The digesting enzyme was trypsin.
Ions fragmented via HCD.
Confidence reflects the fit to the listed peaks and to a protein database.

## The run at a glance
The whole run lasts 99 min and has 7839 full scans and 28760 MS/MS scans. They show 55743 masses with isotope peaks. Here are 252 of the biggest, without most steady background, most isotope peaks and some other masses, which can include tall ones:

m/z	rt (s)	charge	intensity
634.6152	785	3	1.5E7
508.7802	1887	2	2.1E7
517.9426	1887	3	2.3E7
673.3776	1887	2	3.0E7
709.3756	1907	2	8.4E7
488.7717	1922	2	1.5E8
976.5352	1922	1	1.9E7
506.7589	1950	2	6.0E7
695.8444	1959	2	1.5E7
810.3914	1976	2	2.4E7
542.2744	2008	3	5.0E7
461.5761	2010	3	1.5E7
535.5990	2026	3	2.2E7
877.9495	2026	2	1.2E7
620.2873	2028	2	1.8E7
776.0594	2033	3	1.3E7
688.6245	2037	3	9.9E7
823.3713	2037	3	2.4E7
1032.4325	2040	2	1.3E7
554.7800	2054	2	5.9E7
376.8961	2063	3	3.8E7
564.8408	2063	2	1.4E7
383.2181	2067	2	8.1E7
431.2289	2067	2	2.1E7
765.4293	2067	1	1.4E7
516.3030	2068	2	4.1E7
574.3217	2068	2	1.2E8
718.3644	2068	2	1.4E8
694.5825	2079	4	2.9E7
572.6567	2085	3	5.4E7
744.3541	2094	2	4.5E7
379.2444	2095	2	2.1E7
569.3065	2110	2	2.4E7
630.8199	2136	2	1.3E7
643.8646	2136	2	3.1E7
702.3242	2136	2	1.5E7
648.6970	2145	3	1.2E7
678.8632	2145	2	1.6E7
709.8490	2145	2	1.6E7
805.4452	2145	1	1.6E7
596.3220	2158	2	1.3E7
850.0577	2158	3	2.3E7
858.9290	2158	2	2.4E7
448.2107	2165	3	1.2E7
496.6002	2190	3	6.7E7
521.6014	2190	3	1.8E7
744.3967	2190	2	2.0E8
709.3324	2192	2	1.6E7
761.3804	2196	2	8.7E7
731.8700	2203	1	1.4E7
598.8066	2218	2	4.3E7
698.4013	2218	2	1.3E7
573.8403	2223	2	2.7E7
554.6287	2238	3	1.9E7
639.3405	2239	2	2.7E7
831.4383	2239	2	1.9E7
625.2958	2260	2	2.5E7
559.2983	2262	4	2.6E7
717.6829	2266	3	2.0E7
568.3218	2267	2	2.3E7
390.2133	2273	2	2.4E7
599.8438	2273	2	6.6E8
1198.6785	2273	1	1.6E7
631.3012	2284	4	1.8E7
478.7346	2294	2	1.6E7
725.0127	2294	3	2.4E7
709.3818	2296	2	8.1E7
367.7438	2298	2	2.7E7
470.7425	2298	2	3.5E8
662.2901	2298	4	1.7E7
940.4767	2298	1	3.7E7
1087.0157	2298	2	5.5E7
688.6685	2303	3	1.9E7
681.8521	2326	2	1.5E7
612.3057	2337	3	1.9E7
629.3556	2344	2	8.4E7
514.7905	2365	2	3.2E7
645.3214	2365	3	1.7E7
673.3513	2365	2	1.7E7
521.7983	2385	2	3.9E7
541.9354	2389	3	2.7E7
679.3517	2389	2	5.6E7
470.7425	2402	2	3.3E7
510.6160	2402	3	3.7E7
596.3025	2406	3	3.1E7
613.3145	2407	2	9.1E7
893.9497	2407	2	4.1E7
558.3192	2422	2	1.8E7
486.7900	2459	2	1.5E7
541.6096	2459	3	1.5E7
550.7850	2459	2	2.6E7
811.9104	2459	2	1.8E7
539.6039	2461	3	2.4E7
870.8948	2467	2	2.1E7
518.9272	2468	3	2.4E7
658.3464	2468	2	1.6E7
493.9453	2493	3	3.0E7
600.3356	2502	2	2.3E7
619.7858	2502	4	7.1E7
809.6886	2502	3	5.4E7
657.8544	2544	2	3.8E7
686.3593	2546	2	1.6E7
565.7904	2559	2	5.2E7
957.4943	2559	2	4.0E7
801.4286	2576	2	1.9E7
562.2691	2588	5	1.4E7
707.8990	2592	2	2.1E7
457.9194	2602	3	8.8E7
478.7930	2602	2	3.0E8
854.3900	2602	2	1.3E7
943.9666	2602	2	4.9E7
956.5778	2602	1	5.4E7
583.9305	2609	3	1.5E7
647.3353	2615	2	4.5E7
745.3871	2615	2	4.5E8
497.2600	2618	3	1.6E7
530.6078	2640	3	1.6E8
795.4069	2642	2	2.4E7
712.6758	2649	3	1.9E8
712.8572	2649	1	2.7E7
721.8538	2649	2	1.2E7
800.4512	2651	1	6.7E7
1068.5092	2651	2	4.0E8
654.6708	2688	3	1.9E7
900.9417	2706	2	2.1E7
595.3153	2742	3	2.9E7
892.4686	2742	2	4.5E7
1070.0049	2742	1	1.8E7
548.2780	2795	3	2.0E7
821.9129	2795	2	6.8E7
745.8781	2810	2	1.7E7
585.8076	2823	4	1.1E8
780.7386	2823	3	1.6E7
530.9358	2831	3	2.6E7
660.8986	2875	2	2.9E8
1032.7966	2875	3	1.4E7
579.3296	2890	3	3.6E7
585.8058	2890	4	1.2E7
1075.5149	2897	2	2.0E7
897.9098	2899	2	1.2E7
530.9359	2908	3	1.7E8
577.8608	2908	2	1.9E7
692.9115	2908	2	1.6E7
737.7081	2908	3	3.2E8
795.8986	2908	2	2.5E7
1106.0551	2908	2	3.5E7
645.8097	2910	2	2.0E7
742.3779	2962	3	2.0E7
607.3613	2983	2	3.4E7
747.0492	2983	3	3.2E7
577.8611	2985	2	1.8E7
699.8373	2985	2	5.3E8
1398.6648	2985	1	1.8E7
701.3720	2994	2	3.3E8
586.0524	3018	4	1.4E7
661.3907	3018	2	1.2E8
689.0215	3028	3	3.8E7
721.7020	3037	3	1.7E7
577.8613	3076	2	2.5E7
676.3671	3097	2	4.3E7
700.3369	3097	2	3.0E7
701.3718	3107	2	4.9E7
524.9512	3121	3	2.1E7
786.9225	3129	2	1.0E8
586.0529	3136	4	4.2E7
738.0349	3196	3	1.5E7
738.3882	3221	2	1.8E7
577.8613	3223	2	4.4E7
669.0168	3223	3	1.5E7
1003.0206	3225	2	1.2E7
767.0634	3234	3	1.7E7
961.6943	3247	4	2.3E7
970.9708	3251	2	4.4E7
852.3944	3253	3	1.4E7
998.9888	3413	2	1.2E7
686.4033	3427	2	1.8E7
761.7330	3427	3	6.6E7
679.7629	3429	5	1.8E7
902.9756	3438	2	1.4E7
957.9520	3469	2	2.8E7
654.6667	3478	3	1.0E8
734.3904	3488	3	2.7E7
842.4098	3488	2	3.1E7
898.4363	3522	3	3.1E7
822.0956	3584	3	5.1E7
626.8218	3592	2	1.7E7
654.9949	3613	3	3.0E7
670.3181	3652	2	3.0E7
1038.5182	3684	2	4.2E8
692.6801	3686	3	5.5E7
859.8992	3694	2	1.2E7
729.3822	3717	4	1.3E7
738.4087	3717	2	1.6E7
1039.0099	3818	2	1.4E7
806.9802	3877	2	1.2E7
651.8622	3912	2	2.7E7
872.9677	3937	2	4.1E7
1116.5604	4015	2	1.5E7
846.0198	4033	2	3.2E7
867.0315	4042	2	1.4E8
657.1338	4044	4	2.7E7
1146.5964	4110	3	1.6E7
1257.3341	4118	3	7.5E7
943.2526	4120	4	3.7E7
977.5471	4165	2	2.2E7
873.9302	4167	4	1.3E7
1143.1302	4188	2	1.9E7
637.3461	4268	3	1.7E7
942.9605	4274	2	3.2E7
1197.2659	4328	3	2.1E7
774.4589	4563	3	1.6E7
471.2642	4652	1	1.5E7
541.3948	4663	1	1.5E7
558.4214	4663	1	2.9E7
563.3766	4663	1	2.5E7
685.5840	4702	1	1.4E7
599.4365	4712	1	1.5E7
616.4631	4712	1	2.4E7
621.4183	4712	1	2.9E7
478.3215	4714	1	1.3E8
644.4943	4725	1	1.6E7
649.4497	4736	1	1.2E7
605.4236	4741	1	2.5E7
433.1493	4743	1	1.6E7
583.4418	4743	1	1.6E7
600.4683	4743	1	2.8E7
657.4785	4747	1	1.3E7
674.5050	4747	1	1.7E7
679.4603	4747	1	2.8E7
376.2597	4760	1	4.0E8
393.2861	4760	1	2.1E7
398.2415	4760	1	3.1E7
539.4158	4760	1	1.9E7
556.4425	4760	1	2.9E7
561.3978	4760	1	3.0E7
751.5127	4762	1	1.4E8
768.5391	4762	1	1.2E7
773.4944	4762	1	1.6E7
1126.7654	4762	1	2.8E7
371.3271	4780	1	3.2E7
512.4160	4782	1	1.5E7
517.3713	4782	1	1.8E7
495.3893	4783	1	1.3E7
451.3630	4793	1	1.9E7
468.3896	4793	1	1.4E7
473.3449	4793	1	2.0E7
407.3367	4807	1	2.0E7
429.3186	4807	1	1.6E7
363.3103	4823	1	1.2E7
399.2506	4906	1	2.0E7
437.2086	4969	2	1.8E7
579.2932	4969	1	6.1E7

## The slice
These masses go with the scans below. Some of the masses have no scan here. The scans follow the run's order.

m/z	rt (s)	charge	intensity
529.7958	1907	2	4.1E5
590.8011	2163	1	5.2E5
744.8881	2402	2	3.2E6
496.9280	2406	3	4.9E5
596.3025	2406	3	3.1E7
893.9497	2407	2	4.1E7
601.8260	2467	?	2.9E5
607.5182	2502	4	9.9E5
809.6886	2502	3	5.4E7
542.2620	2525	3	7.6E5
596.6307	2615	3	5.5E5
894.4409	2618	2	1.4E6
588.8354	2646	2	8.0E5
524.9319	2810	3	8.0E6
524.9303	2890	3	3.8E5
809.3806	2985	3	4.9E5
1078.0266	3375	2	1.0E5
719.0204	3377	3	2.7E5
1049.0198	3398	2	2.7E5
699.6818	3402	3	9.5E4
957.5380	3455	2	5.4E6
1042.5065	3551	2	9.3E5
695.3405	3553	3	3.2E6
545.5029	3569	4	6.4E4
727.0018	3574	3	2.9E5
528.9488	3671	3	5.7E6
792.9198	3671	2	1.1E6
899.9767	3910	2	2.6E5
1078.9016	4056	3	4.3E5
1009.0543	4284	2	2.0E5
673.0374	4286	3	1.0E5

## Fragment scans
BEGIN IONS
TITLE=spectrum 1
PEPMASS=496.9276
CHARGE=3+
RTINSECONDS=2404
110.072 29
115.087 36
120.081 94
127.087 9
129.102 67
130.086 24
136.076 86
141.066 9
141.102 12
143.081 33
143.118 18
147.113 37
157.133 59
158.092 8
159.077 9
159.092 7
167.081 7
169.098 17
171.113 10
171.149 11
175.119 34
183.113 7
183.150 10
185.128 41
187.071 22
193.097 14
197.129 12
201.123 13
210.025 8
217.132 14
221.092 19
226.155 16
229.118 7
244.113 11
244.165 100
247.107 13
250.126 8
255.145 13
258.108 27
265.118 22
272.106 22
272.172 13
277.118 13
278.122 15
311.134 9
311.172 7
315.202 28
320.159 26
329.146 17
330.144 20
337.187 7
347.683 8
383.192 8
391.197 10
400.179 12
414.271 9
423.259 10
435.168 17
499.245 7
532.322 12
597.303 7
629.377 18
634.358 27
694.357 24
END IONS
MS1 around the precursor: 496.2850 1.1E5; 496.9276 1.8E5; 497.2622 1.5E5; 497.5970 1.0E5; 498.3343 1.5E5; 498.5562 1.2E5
Peak annotations: 147.113 is y1, 244.165 is y2, 315.202 is y3, 414.271 is y4, 634.358 is y6, 143.081 is b2, 329.146 is b4, 400.179 is b5, 499.245 is b6, 129.102 is y1-H2O, 130.086 is y1-NH3, 226.155 is y2-H2O, 311.134 is b4-H2O, 115.087 is a2, 258.108 is internal AAN(+0.98), 320.159 is internal VGY, 391.197 is internal AVGY, 136.076 is imm Y
Putative peptide: AAAN(+0.98)AVEGAVGYVAPK
Certainty: 98%
Competing matches: none found

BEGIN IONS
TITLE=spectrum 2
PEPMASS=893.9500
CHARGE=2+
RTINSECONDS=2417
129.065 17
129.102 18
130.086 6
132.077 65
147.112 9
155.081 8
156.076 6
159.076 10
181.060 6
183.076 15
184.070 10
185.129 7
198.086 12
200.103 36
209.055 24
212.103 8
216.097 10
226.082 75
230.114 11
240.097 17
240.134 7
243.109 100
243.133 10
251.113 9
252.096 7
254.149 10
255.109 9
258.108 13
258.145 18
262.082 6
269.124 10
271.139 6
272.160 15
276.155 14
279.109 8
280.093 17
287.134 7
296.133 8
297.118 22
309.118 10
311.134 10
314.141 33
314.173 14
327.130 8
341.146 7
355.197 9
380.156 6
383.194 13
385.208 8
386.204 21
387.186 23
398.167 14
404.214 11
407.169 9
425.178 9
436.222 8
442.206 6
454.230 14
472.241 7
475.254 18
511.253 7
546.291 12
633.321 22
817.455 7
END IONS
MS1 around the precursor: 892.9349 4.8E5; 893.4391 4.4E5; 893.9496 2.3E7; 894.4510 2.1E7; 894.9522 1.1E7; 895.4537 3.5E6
Peak annotations: 147.112 is y1, 276.155 is y2, 404.214 is y3, 475.254 is y4, 546.291 is y5, 633.321 is y6, 817.455 is y8, 243.109 is b2, 314.141 is b3, 442.206 is b4, 129.102 is y1-H2O, 130.086 is y1-NH3, 258.145 is y2-H2O, 386.204 is y3-H2O, 387.186 is y3-NH3, 226.082 is b2-NH3, 296.133 is b3-H2O, 297.118 is b3-NH3, 425.178 is b4-NH3, 159.076 is internal SA, 185.129 is internal AL, 198.086 is internal QS-H2O, 200.103 is internal QA, 212.103 is internal SAA-H2O, 216.097 is internal QS, 230.114 is internal SAA, 240.097 is internal QE-H2O, 243.133 is internal LE, 254.149 is internal SAL-H2O, 258.108 is internal QE, 269.124 is internal QSA-H2O, 271.139 is internal AAQ, 272.160 is internal SAL, 287.134 is internal QSA, 314.173 is internal ALE, 385.208 is internal ALEA
Putative peptide: NQAQQSALEALSAAQEK
Certainty: 99%
Competing matches: none found

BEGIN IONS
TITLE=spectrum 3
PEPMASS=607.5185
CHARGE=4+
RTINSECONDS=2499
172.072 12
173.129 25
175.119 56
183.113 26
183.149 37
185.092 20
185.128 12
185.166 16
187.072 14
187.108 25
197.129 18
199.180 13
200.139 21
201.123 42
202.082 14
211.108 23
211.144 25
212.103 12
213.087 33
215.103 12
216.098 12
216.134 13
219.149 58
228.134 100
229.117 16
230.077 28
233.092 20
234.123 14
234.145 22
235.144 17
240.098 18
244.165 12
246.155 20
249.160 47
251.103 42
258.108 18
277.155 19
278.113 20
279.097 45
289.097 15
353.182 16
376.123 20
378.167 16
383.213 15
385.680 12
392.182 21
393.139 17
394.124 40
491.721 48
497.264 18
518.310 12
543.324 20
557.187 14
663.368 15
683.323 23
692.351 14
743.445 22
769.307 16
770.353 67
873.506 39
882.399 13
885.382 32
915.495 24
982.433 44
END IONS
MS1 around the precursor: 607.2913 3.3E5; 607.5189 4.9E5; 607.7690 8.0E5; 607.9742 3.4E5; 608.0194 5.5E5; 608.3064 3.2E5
Peak annotations: 175.119 is y1, 246.155 is y2, 383.213 is y3, 683.323 is y6, 770.353 is y7, 385.680 is y7^2, 885.382 is y8, 982.433 is y9, 491.721 is y9^2, 277.155 is b2, 392.182 is b3, 249.160 is a2, 378.167 is internal YDV, 393.139 is internal YND, 394.124 is internal DYD, 557.187 is internal YDYD
Putative peptide: IYDYDVYNDLGNPDSGENHAR
Certainty: 99%
Competing matches: none found

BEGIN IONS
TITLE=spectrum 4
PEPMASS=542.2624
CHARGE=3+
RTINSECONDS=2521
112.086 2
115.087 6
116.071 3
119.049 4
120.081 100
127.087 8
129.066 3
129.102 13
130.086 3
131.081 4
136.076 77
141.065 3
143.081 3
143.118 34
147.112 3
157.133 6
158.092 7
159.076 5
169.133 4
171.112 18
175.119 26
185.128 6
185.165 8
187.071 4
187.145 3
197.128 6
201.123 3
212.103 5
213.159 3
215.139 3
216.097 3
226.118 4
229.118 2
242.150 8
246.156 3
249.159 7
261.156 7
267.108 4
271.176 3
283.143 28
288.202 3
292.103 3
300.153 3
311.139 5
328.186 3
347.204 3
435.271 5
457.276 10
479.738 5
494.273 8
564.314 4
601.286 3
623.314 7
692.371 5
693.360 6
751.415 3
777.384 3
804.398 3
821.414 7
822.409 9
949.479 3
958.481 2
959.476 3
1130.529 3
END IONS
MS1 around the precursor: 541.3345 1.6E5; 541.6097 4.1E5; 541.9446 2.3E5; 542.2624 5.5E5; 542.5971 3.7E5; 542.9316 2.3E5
Peak annotations: 175.119 is y1, 288.202 is y2, 435.271 is y3, 564.314 is y4, 692.371 is y5, 821.414 is y6, 958.481 is y7, 479.738 is y7^2, 1130.529 is y9, 601.286 is y10^2, 311.139 is b2, 158.092 is y1-NH3, 271.176 is y2-NH3, 283.143 is a2, 129.066 is internal AG, 157.133 is internal LA-CO, 185.128 is internal LA, 242.150 is internal LAG, 267.108 is internal HE, 112.086 is imm R-NH3, 120.081 is imm F, 136.076 is imm Y, 959.476 is y7+i
Putative peptide: FYLAGN(+0.98)HEQEFLR
Certainty: 55%
Competing matches: FYLAGNHEQ(+0.98)EFLR - 10%

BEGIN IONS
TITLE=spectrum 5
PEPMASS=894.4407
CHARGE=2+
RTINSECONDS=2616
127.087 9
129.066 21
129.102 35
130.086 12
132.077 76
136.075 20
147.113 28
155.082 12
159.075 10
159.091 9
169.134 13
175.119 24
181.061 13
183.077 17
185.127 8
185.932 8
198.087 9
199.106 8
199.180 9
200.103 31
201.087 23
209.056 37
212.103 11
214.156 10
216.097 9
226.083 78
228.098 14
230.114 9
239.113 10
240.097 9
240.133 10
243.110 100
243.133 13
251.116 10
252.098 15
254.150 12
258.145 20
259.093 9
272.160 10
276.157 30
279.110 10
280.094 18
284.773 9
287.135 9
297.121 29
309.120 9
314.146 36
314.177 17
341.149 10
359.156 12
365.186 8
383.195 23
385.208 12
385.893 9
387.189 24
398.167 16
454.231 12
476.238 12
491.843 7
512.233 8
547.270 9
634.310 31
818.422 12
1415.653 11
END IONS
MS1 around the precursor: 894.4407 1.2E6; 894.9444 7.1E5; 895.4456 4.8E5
Against scan 2, the neutral mass is about 0.98 Da heavier. Recurring here: that scan's b2, b3, y1 and y2. Shifted by that mass: scan 2's y4 to 476.238, y5 to 547.270, y6 to 634.310, y8 to 818.422.
Peak annotations: 147.113 is y1, 276.157 is y2, 476.238 is y4, 547.270 is y5, 634.310 is y6, 818.422 is y8, 243.110 is b2, 314.146 is b3, 129.102 is y1-H2O, 130.086 is y1-NH3, 258.145 is y2-H2O, 387.189 is y3-H2O, 226.083 is b2-NH3, 297.121 is b3-NH3, 212.103 is internal SAA-H2O, 230.114 is internal SAA, 254.150 is internal SAL-H2O, 272.160 is internal SAL, 287.135 is internal QSA, 359.156 is internal SAAQ(+0.98), 385.208 is internal ALEA
Putative peptide: NQAQQSALEALSAAQ(+0.98)EK
Certainty: 98%
Competing matches: none found

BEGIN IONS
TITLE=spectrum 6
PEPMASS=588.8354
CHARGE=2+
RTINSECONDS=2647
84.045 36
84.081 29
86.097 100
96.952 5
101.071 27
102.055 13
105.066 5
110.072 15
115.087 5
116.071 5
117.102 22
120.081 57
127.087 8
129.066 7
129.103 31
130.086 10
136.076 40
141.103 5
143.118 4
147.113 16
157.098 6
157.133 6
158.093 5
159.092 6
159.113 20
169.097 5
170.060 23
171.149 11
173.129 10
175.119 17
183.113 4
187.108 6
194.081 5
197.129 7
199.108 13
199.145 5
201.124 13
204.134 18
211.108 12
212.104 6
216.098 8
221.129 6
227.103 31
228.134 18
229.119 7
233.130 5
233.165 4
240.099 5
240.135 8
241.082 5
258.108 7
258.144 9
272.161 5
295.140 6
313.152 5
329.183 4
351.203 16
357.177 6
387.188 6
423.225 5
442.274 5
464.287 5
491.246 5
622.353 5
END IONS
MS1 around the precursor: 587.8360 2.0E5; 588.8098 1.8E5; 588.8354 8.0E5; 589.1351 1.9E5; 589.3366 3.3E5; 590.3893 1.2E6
Peak annotations: 147.113 is y1, 204.134 is y2, 351.203 is y3, 464.287 is y4, 622.353 is y6, 228.134 is b2, 357.177 is b3, 129.103 is y1-H2O, 130.086 is y1-NH3, 187.108 is y2-NH3, 211.108 is b2-NH3, 329.183 is a3, 240.135 is internal VSA-H2O, 258.144 is internal VSA, 272.161 is internal SAI, 84.045 is imm E-H2O, 84.081 is imm K-NH3, 86.097 is imm L/I, 101.071 is imm Q, 102.055 is imm E, 120.081 is imm F
Putative peptide: VQEVVSAIFGK
Certainty: 99%
Competing matches: none found

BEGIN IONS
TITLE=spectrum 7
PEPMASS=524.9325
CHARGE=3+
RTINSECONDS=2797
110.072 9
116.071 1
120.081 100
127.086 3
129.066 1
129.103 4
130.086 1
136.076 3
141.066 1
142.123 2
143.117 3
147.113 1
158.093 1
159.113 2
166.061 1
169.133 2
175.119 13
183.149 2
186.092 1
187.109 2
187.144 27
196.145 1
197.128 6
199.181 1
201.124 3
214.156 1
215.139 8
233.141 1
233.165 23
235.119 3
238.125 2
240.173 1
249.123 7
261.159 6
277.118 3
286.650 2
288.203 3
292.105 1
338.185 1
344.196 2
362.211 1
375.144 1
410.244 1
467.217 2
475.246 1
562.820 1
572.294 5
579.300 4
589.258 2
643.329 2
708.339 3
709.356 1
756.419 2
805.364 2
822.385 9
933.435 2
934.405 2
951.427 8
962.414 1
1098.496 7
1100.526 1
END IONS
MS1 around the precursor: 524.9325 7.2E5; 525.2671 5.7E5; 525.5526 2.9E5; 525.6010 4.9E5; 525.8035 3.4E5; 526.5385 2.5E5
Peak annotations: 175.119 is y1, 288.203 is y2, 579.300 is y5, 708.339 is y6, 822.385 is y7, 951.427 is y8, 1098.496 is y9, 261.159 is b2, 362.211 is b3, 158.093 is y1-NH3, 805.364 is y7-NH3, 934.405 is y8-NH3, 467.217 is y8-H2O^2, 344.196 is b3-H2O, 233.165 is a2, 187.144 is internal LT-CO, 197.128 is internal LT-H2O, 215.139 is internal LT, 249.123 is internal FE-CO, 277.118 is internal FE, 292.105 is internal N(-17.03)GH, 110.072 is imm H, 120.081 is imm F
Putative peptide: FLTLFENEN(-17.03)GHIR
Certainty: 70%
Competing matches: none found

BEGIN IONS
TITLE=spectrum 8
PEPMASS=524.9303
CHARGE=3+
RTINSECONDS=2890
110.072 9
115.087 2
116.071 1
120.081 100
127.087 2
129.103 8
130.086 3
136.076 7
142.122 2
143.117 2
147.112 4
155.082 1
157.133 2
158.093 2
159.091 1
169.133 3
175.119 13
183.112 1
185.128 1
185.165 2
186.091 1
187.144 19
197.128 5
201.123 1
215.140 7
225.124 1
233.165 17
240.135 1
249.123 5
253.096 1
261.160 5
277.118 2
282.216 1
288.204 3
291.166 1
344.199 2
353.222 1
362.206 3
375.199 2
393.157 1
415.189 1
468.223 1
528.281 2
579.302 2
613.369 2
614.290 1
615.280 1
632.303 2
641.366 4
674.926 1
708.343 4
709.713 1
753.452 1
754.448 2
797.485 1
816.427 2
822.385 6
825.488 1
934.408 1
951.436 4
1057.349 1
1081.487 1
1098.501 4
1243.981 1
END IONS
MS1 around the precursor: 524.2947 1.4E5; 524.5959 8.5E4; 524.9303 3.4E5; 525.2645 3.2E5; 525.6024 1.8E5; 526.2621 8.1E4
Peak annotations: 175.119 is y1, 288.204 is y2, 579.302 is y5, 708.343 is y6, 822.385 is y7, 951.436 is y8, 1098.501 is y9, 261.160 is b2, 362.206 is b3, 158.093 is y1-NH3, 934.408 is y8-NH3, 344.199 is b3-H2O, 233.165 is a2, 187.144 is internal LT-CO, 197.128 is internal LT-H2O, 215.140 is internal LT, 249.123 is internal FE-CO, 277.118 is internal FE, 110.072 is imm H, 120.081 is imm F
Putative peptide: FLTLFENEN(-17.03)GHIR
Certainty: 65%
Competing matches: none found

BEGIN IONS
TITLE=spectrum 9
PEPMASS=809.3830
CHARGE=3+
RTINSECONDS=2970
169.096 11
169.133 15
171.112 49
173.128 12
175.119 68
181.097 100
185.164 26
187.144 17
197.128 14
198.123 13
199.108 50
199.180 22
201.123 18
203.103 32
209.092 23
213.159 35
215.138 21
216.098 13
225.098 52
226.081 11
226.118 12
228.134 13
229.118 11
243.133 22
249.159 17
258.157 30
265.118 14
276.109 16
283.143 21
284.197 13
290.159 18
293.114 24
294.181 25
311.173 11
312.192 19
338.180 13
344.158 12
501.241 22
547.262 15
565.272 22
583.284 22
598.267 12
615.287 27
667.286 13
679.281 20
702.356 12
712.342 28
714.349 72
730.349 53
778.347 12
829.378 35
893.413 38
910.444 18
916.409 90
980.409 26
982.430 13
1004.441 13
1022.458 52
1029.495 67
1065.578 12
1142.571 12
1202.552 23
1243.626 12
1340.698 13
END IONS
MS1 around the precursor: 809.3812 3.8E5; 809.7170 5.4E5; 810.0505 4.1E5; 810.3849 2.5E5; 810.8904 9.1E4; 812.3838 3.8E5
Peak annotations: 175.119 is y1, 679.281 is y5, 778.347 is y6, 980.409 is y8, 225.098 is b2, 338.180 is b3, 583.284 is b6, 730.349 is b7, 893.413 is b8, 1022.458 is b9, 258.157 is y2-CH4SO, 501.241 is y4-CH4SO, 615.287 is y5-CH4SO, 714.349 is y6-CH4SO, 829.378 is y7-CH4SO, 916.409 is y8-CH4SO, 1029.495 is y9-CH4SO, 1142.571 is y10-CH4SO, 1243.626 is y11-CH4SO, 565.272 is b6-H2O, 283.143 is b6-H2O^2, 712.342 is b7-H2O, 1004.441 is b9-H2O, 1202.552 is b11-H2O, 702.356 is a7, 294.181 is internal PTI-H2O, 312.192 is internal PTI
Putative peptide: HSLGSTFYEPTIISDVNNEM(+15.99)R
Certainty: 99%
Competing matches: none found

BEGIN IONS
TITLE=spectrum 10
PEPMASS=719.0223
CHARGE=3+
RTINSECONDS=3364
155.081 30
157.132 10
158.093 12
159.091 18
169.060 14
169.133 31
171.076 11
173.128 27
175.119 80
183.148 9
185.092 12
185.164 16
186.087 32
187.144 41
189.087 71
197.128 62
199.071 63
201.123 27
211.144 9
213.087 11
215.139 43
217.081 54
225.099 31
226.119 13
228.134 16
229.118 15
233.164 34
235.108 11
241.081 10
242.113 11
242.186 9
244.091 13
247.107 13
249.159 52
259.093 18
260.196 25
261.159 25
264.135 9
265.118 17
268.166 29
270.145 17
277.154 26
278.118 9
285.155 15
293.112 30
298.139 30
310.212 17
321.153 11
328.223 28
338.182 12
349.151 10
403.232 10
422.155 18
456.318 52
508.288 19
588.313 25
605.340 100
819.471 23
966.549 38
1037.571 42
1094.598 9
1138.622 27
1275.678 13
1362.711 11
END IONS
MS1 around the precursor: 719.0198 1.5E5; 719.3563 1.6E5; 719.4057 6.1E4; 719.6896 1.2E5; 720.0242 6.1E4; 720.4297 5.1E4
Peak annotations: 175.119 is y1, 338.182 is y2, 508.288 is y4, 605.340 is y5, 819.471 is y7, 1037.571 is y9, 1138.622 is y10, 1275.678 is y11, 1362.711 is y12, 217.081 is b2, 158.093 is y1-NH3, 321.153 is y2-NH3, 588.313 is y5-NH3, 199.071 is b2-H2O, 298.139 is b3-H2O, 189.087 is a2, 268.166 is internal LPG, 285.155 is internal VGQ, 349.151 is internal GQY
Putative peptide: DTVGQYESHTAFTLPGLYR
Certainty: 99%
Competing matches: none found

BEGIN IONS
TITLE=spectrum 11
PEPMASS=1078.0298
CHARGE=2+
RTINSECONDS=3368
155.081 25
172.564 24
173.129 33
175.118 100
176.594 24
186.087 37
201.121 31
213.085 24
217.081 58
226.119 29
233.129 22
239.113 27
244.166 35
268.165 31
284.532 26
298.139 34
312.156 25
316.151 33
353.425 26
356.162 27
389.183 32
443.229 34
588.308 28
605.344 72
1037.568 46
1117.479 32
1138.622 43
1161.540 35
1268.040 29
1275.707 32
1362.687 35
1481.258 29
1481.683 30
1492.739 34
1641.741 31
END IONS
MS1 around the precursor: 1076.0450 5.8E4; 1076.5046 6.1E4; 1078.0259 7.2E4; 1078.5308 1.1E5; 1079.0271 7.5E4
Same neutral mass as scan 10, at another charge and at about the same time. Shared peaks include scan 10's b2, y1, y5, y9 and y10.
Peak annotations: 175.118 is y1, 605.344 is y5, 1037.568 is y9, 1138.622 is y10, 1275.707 is y11, 217.081 is b2, 316.151 is b3, 588.308 is y5-NH3, 298.139 is b3-H2O, 268.165 is internal LPG
Putative peptide: DTVGQYESHTAFTLPGLYR
Certainty: 90%
Competing matches: none found

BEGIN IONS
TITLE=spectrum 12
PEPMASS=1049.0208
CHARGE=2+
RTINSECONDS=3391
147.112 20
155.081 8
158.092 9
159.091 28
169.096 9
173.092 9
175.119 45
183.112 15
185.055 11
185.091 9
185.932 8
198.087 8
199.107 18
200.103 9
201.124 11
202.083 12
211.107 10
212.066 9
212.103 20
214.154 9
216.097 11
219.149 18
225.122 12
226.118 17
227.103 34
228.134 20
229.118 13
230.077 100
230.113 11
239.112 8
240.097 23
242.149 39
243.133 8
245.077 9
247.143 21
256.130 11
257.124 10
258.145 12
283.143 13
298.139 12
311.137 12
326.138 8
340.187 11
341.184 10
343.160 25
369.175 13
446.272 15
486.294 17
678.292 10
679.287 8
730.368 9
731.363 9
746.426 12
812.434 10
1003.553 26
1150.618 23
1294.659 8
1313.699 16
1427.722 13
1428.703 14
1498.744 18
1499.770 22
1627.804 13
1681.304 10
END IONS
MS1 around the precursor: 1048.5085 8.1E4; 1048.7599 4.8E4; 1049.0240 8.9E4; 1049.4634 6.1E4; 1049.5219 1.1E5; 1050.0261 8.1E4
Peak annotations: 175.119 is y1, 446.272 is y4, 746.426 is y7, 1003.553 is y10, 1150.618 is y11, 1313.699 is y12, 1427.722 is y13, 1498.744 is y14, 230.077 is b2, 343.160 is b3, 158.092 is y1-NH3, 212.066 is b2-H2O, 326.138 is b3-NH3, 202.083 is a2, 212.103 is internal ASA-H2O, 230.113 is internal ASA, 258.145 is internal GSL
Putative peptide: DNIQQANYFGSLTQASAIR
Certainty: 99%
Competing matches: none found

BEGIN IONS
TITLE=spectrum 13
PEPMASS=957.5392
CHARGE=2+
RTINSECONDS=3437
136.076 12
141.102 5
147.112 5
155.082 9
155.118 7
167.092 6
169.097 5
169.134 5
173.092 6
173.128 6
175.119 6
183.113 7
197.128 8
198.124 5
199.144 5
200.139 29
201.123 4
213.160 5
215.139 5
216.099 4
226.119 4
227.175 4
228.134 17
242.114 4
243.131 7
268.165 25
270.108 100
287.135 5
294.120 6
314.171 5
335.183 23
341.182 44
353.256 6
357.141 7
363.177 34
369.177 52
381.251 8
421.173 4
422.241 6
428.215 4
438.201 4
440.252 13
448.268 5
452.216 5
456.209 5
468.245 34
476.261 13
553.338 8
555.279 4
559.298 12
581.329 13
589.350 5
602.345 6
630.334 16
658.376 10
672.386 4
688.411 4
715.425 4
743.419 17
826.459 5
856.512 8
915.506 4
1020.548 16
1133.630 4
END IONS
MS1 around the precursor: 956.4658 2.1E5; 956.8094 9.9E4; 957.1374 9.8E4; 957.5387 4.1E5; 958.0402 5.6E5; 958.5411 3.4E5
Peak annotations: 658.376 is y7, 1020.548 is y11, 1133.630 is y12, 201.123 is b2, 183.113 is b2-H2O, 452.216 is b5-H2O, 173.128 is a2
Putative peptide: LSPGDVVIIPAGHPVAITAS
Certainty: 60%
Competing matches: none found

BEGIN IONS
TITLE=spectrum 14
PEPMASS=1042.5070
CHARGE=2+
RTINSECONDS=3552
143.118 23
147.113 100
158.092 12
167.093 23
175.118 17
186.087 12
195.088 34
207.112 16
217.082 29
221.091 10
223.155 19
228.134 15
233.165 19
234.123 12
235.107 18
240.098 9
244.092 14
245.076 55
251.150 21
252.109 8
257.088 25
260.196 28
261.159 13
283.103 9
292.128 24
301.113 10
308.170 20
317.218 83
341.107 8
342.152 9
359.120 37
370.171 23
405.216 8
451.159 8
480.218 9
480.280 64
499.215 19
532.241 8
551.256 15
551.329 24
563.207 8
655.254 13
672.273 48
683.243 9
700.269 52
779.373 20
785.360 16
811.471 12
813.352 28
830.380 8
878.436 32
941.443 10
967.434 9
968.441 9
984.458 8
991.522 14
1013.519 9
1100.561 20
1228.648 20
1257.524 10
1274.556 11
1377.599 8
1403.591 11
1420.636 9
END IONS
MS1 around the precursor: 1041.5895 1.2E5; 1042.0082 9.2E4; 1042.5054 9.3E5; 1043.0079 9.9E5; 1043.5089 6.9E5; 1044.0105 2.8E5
Peak annotations: 147.113 is y1, 260.196 is y2, 317.218 is y3, 480.280 is y4, 811.471 is y7, 1100.561 is y10, 245.076 is b2, 359.120 is b3, 563.207 is b5, 700.269 is b6, 813.352 is b7, 984.458 is b8, 341.107 is b3-H2O, 683.243 is b6-NH3, 967.434 is b8-NH3, 1403.591 is b12-NH3, 217.082 is a2, 672.273 is a6, 785.360 is a7, 167.093 is internal GH-CO, 195.088 is internal GH, 207.112 is internal AY-CO, 221.091 is internal YG, 223.155 is internal HL-CO, 233.165 is internal FL-CO, 235.107 is internal AY, 244.092 is internal EN, 251.150 is internal HL, 261.159 is internal FL, 292.128 is internal AYG, 308.170 is internal GHL, 405.216 is internal LAYG, 968.441 is b8-NH3+i
Putative peptide: DENFGHLK(+43.01)SSDFLAYGIK
Certainty: 90%
Competing matches: none found

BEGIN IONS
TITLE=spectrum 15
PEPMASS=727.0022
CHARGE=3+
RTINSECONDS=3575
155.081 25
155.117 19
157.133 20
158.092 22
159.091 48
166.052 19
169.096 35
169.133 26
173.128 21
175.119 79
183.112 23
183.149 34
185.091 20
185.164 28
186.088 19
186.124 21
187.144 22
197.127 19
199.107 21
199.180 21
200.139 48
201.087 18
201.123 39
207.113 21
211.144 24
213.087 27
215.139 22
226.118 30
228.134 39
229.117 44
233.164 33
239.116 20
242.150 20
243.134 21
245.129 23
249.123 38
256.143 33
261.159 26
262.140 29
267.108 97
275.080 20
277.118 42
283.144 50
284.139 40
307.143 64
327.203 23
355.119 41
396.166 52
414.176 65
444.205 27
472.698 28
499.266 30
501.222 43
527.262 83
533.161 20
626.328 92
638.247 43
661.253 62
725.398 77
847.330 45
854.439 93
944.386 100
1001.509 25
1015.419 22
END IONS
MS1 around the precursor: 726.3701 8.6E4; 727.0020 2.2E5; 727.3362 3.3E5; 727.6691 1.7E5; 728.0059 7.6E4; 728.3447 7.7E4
Peak annotations: 307.143 is y2, 444.205 is y3, 501.222 is y4, 661.253 is y5, 847.330 is y6, 944.386 is y7, 472.698 is y7^2, 1015.419 is y8, 267.108 is b2, 414.176 is b3, 527.262 is b4, 626.328 is b5, 725.398 is b6, 854.439 is b7, 1001.509 is b8, 396.166 is b3-H2O, 239.116 is a2, 499.266 is a4, 169.096 is internal AP, 201.123 is internal VE-CO, 229.117 is internal VE, 233.164 is internal FI-CO, 249.123 is internal EF-CO, 256.143 is internal PW-CO, 261.159 is internal FI, 277.118 is internal EF, 284.139 is internal PW, 355.119 is internal C(+57.02)GH, 638.247 is internal PWC(+57.02)GH, 159.091 is imm W
Putative peptide: HEFIVVEFYAPWC(+57.02)GHC(+57.02)K
Certainty: 99%
Competing matches: none found

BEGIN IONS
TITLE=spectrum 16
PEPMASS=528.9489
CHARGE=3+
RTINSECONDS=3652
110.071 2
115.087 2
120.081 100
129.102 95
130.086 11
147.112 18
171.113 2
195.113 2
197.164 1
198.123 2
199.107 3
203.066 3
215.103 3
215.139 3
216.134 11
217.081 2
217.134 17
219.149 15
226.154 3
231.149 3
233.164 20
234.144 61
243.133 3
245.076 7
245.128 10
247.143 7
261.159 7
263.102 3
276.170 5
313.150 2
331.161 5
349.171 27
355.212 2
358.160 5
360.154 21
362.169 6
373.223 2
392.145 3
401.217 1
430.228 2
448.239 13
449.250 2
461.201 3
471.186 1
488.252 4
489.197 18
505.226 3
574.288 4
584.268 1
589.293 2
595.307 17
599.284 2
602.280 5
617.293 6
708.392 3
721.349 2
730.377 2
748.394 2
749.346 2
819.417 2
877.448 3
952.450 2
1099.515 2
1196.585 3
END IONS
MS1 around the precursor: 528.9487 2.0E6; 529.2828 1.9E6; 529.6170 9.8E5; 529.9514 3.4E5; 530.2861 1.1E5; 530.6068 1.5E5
Peak annotations: 147.112 is y1, 234.144 is y2, 349.171 is y3, 448.239 is y4, 595.307 is y5, 708.392 is y6, 1196.585 is y10, 261.159 is b2, 748.394 is b6, 877.448 is b7, 129.102 is y1-H2O, 130.086 is y1-NH3, 216.134 is y2-H2O, 331.161 is y3-H2O, 430.228 is y4-H2O, 819.417 is y7-H2O, 233.164 is a2, 203.066 is internal DS, 215.103 is internal VD, 215.139 is internal EL-CO, 217.081 is internal DE-CO, 217.134 is internal PF-CO, 219.149 is internal FV-CO, 226.154 is internal KP, 243.133 is internal EL, 245.076 is internal DE, 245.128 is internal PF, 247.143 is internal FV, 263.102 is internal FD, 276.170 is internal FK, 358.160 is internal DEL, 360.154 is internal PFD, 362.169 is internal FVD, 373.223 is internal FKP, 392.145 is internal FDE, 488.252 is internal KPFD, 489.197 is internal PFDE, 505.226 is internal FDEL, 602.280 is internal PFDEL, 749.346 is internal PFDELF, 120.081 is imm F
Putative peptide: LFKPFDELFVDSK
Certainty: 99%
Competing matches: none found

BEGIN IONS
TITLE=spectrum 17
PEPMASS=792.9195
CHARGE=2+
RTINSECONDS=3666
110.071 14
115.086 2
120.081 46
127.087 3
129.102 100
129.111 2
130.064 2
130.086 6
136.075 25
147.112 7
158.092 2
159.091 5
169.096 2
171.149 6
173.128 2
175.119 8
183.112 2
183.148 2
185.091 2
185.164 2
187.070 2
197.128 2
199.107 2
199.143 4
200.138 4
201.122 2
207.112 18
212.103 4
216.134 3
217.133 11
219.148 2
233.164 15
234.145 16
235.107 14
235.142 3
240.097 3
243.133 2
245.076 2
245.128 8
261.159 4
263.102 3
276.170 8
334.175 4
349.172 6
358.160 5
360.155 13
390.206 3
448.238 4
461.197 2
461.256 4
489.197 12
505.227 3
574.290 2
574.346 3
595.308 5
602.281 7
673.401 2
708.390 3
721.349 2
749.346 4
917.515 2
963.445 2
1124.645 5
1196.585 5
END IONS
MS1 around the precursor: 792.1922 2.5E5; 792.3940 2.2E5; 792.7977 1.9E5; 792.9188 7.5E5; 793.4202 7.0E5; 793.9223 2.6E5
Same neutral mass as scan 16, in a different charge state and at about the same time. The peaks in common include that scan's b2, y1, y2, y3, y4, y5, y6 and y10.
Peak annotations: 147.112 is y1, 234.145 is y2, 349.172 is y3, 448.238 is y4, 595.308 is y5, 708.390 is y6, 1196.585 is y10, 261.159 is b2, 129.102 is y1-H2O, 130.086 is y1-NH3, 216.134 is y2-H2O, 233.164 is a2, 358.160 is internal DEL, 360.155 is internal PFD, 489.197 is internal PFDE, 505.227 is internal FDEL, 602.281 is internal PFDEL, 749.346 is internal PFDELF, 120.081 is imm F
Putative peptide: LFKPFDELFVDSK
Certainty: 99%
Competing matches: none found

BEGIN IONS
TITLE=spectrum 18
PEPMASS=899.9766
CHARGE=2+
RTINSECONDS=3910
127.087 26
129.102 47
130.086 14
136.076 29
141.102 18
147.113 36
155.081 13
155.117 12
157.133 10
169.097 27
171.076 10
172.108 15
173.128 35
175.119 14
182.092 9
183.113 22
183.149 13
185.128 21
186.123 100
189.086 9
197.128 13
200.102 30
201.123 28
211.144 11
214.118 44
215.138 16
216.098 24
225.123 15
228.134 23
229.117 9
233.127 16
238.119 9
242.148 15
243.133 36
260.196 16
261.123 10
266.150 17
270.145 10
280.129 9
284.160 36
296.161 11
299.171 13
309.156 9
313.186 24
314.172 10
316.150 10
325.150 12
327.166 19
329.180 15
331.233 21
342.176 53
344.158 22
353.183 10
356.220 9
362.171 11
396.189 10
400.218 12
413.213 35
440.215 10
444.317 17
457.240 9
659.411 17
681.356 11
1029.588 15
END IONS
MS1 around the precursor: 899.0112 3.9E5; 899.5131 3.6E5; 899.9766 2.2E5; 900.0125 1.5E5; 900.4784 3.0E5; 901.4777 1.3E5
Peak annotations: 147.113 is y1, 201.123 is b2, 129.102 is y1-H2O, 130.086 is y1-NH3, 183.113 is b2-H2O, 284.160 is b3-H2O, 173.128 is a2, 136.076 is imm Y
Putative peptide: ISTVDPYTVLEASIYK
Certainty: 60%
Competing matches: none found
Probable co-eluting peptide: NVQALEIELQSQLALK [z=2] - 214.118 is b2, 260.196 is y2, 331.233 is y3, 342.176 is b3, 413.213 is b4, 444.317 is y4, 659.411 is y6, 1029.588 is y9

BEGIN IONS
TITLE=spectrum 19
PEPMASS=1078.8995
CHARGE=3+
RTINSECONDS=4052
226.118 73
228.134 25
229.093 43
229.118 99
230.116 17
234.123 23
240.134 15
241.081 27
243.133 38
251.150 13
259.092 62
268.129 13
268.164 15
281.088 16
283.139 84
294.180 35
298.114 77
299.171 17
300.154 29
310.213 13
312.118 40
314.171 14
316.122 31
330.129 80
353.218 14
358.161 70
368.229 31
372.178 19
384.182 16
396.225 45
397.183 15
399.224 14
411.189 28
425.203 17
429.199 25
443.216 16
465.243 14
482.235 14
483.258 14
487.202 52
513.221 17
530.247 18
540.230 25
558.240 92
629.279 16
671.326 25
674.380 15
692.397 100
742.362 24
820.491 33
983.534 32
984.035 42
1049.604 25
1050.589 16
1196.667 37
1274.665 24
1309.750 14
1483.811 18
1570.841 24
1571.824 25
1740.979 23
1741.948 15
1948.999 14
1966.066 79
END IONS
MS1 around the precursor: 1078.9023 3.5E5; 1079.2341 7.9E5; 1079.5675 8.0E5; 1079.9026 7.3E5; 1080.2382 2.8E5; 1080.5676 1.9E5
Peak annotations: 294.180 is y2, 692.397 is y6, 820.491 is y7, 1049.604 is y9, 1196.667 is y10, 1309.750 is y11, 1483.811 is y13, 1570.841 is y14, 1966.066 is y18, 983.534 is y18^2, 229.118 is b2, 358.161 is b3, 487.202 is b4, 558.240 is b5, 671.326 is b6, 742.362 is b7, 674.380 is y6-H2O, 540.230 is b5-H2O, 530.247 is a5, 283.139 is internal PQG, 298.114 is internal NNS-H2O, 299.171 is internal ALN, 312.118 is internal EEA-H2O, 314.171 is internal EAI, 316.122 is internal NNS, 330.129 is internal EEA, 372.178 is internal LEE, 396.225 is internal PQGL, 399.224 is internal PSTI, 443.216 is internal LEEA, 483.258 is internal PQGLS, 984.035 is y18^2+i
Putative peptide: DLEEAIALNNSVPQGLSSSIFTQKPSTIFK
Certainty: 99%
Competing matches: none found

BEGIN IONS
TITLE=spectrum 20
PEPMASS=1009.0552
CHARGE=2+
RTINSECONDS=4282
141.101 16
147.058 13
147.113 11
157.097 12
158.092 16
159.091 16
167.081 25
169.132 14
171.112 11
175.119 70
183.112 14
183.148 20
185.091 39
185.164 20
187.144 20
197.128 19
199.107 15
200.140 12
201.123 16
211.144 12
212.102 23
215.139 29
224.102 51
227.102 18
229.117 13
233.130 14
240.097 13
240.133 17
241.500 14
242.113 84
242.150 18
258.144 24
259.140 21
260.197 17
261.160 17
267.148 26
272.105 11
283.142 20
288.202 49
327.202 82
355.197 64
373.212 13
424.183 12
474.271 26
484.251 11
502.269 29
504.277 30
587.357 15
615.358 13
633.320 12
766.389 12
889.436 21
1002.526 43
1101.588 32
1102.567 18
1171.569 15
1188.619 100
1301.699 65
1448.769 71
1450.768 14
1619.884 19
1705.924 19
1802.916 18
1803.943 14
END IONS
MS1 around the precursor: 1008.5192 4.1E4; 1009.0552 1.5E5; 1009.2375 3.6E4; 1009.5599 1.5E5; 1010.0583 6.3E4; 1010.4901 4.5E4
Peak annotations: 175.119 is y1, 288.202 is y2, 504.277 is y4, 633.320 is y5, 889.436 is y7, 1002.526 is y8, 1101.588 is y9, 1188.619 is y10, 1301.699 is y11, 1448.769 is y12, 1705.924 is y15, 215.139 is b2, 158.092 is y1-NH3, 197.128 is b2-H2O, 187.144 is a2, 224.102 is internal PSG-H2O, 240.133 is internal SGL-H2O, 242.113 is internal PSG, 258.144 is internal SGL, 355.197 is internal PSGL
Putative peptide: LTPSGLFLSVLQQESEIR
Certainty: 99%
Competing matches: none found

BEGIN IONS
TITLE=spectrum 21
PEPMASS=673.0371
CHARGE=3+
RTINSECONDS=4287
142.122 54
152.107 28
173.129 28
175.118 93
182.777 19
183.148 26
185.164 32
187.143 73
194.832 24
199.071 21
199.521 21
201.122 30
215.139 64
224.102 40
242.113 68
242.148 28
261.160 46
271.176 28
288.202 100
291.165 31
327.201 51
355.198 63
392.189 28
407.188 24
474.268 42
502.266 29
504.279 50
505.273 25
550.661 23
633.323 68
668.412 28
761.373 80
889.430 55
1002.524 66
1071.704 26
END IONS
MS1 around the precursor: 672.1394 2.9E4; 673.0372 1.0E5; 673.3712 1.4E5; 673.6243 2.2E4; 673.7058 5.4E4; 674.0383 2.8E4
Same neutral mass as scan 20, in a different charge state and at about the same time. Shared peaks include scan 20's b2, y1, y2, y4, y5, y7 and y8.
Peak annotations: 175.118 is y1, 288.202 is y2, 504.279 is y4, 633.323 is y5, 761.373 is y6, 889.430 is y7, 1002.524 is y8, 215.139 is b2, 271.176 is y2-NH3, 187.143 is a2, 173.129 is internal LS-CO, 201.122 is internal LS, 224.102 is internal PSG-H2O, 242.113 is internal PSG, 242.148 is internal LQ, 261.160 is internal LF, 355.198 is internal PSGL, 502.266 is internal PSGLF
Putative peptide: LTPSGLFLSVLQQESEIR
Certainty: 90%
Competing matches: none found

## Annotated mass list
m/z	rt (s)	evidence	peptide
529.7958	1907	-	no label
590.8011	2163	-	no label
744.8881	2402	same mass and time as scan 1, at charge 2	AAAN(+0.98)AVEGAVGYVAPK
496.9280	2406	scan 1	AAAN(+0.98)AVEGAVGYVAPK
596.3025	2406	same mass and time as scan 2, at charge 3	NQAQQSALEALSAAQEK
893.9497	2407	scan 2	NQAQQSALEALSAAQEK
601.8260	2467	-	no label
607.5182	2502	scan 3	IYDYDVYNDLGNPDSGENHAR
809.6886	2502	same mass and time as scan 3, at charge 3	IYDYDVYNDLGNPDSGENHAR
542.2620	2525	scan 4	FYLAGN(+0.98)HEQEFLR (uncertain)
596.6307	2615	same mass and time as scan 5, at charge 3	NQAQQSALEALSAAQ(+0.98)EK
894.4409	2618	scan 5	NQAQQSALEALSAAQ(+0.98)EK
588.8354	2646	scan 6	VQEVVSAIFGK
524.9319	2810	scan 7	FLTLFENEN(-17.03)GHIR (uncertain)
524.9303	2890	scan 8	FLTLFENEN(-17.03)GHIR (uncertain)
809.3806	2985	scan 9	HSLGSTFYEPTIISDVNNEM(+15.99)R
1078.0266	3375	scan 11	DTVGQYESHTAFTLPGLYR
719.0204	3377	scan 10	DTVGQYESHTAFTLPGLYR
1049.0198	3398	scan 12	DNIQQANYFGSLTQASAIR
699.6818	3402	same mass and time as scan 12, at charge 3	DNIQQANYFGSLTQASAIR
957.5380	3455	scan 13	LSPGDVVIIPAGHPVAITAS (uncertain)
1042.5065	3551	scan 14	DENFGHLK(+43.01)SSDFLAYGIK
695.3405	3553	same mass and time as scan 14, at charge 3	DENFGHLK(+43.01)SSDFLAYGIK
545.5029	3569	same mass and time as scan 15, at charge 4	HEFIVVEFYAPWC(+57.02)GHC(+57.02)K
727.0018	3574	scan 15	HEFIVVEFYAPWC(+57.02)GHC(+57.02)K
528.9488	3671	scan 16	LFKPFDELFVDSK
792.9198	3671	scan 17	LFKPFDELFVDSK
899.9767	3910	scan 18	ISTVDPYTVLEASIYK (uncertain)
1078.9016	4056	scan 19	DLEEAIALNNSVPQGLSSSIFTQKPSTIFK
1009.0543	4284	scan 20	LTPSGLFLSVLQQESEIR
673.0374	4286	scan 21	LTPSGLFLSVLQQESEIR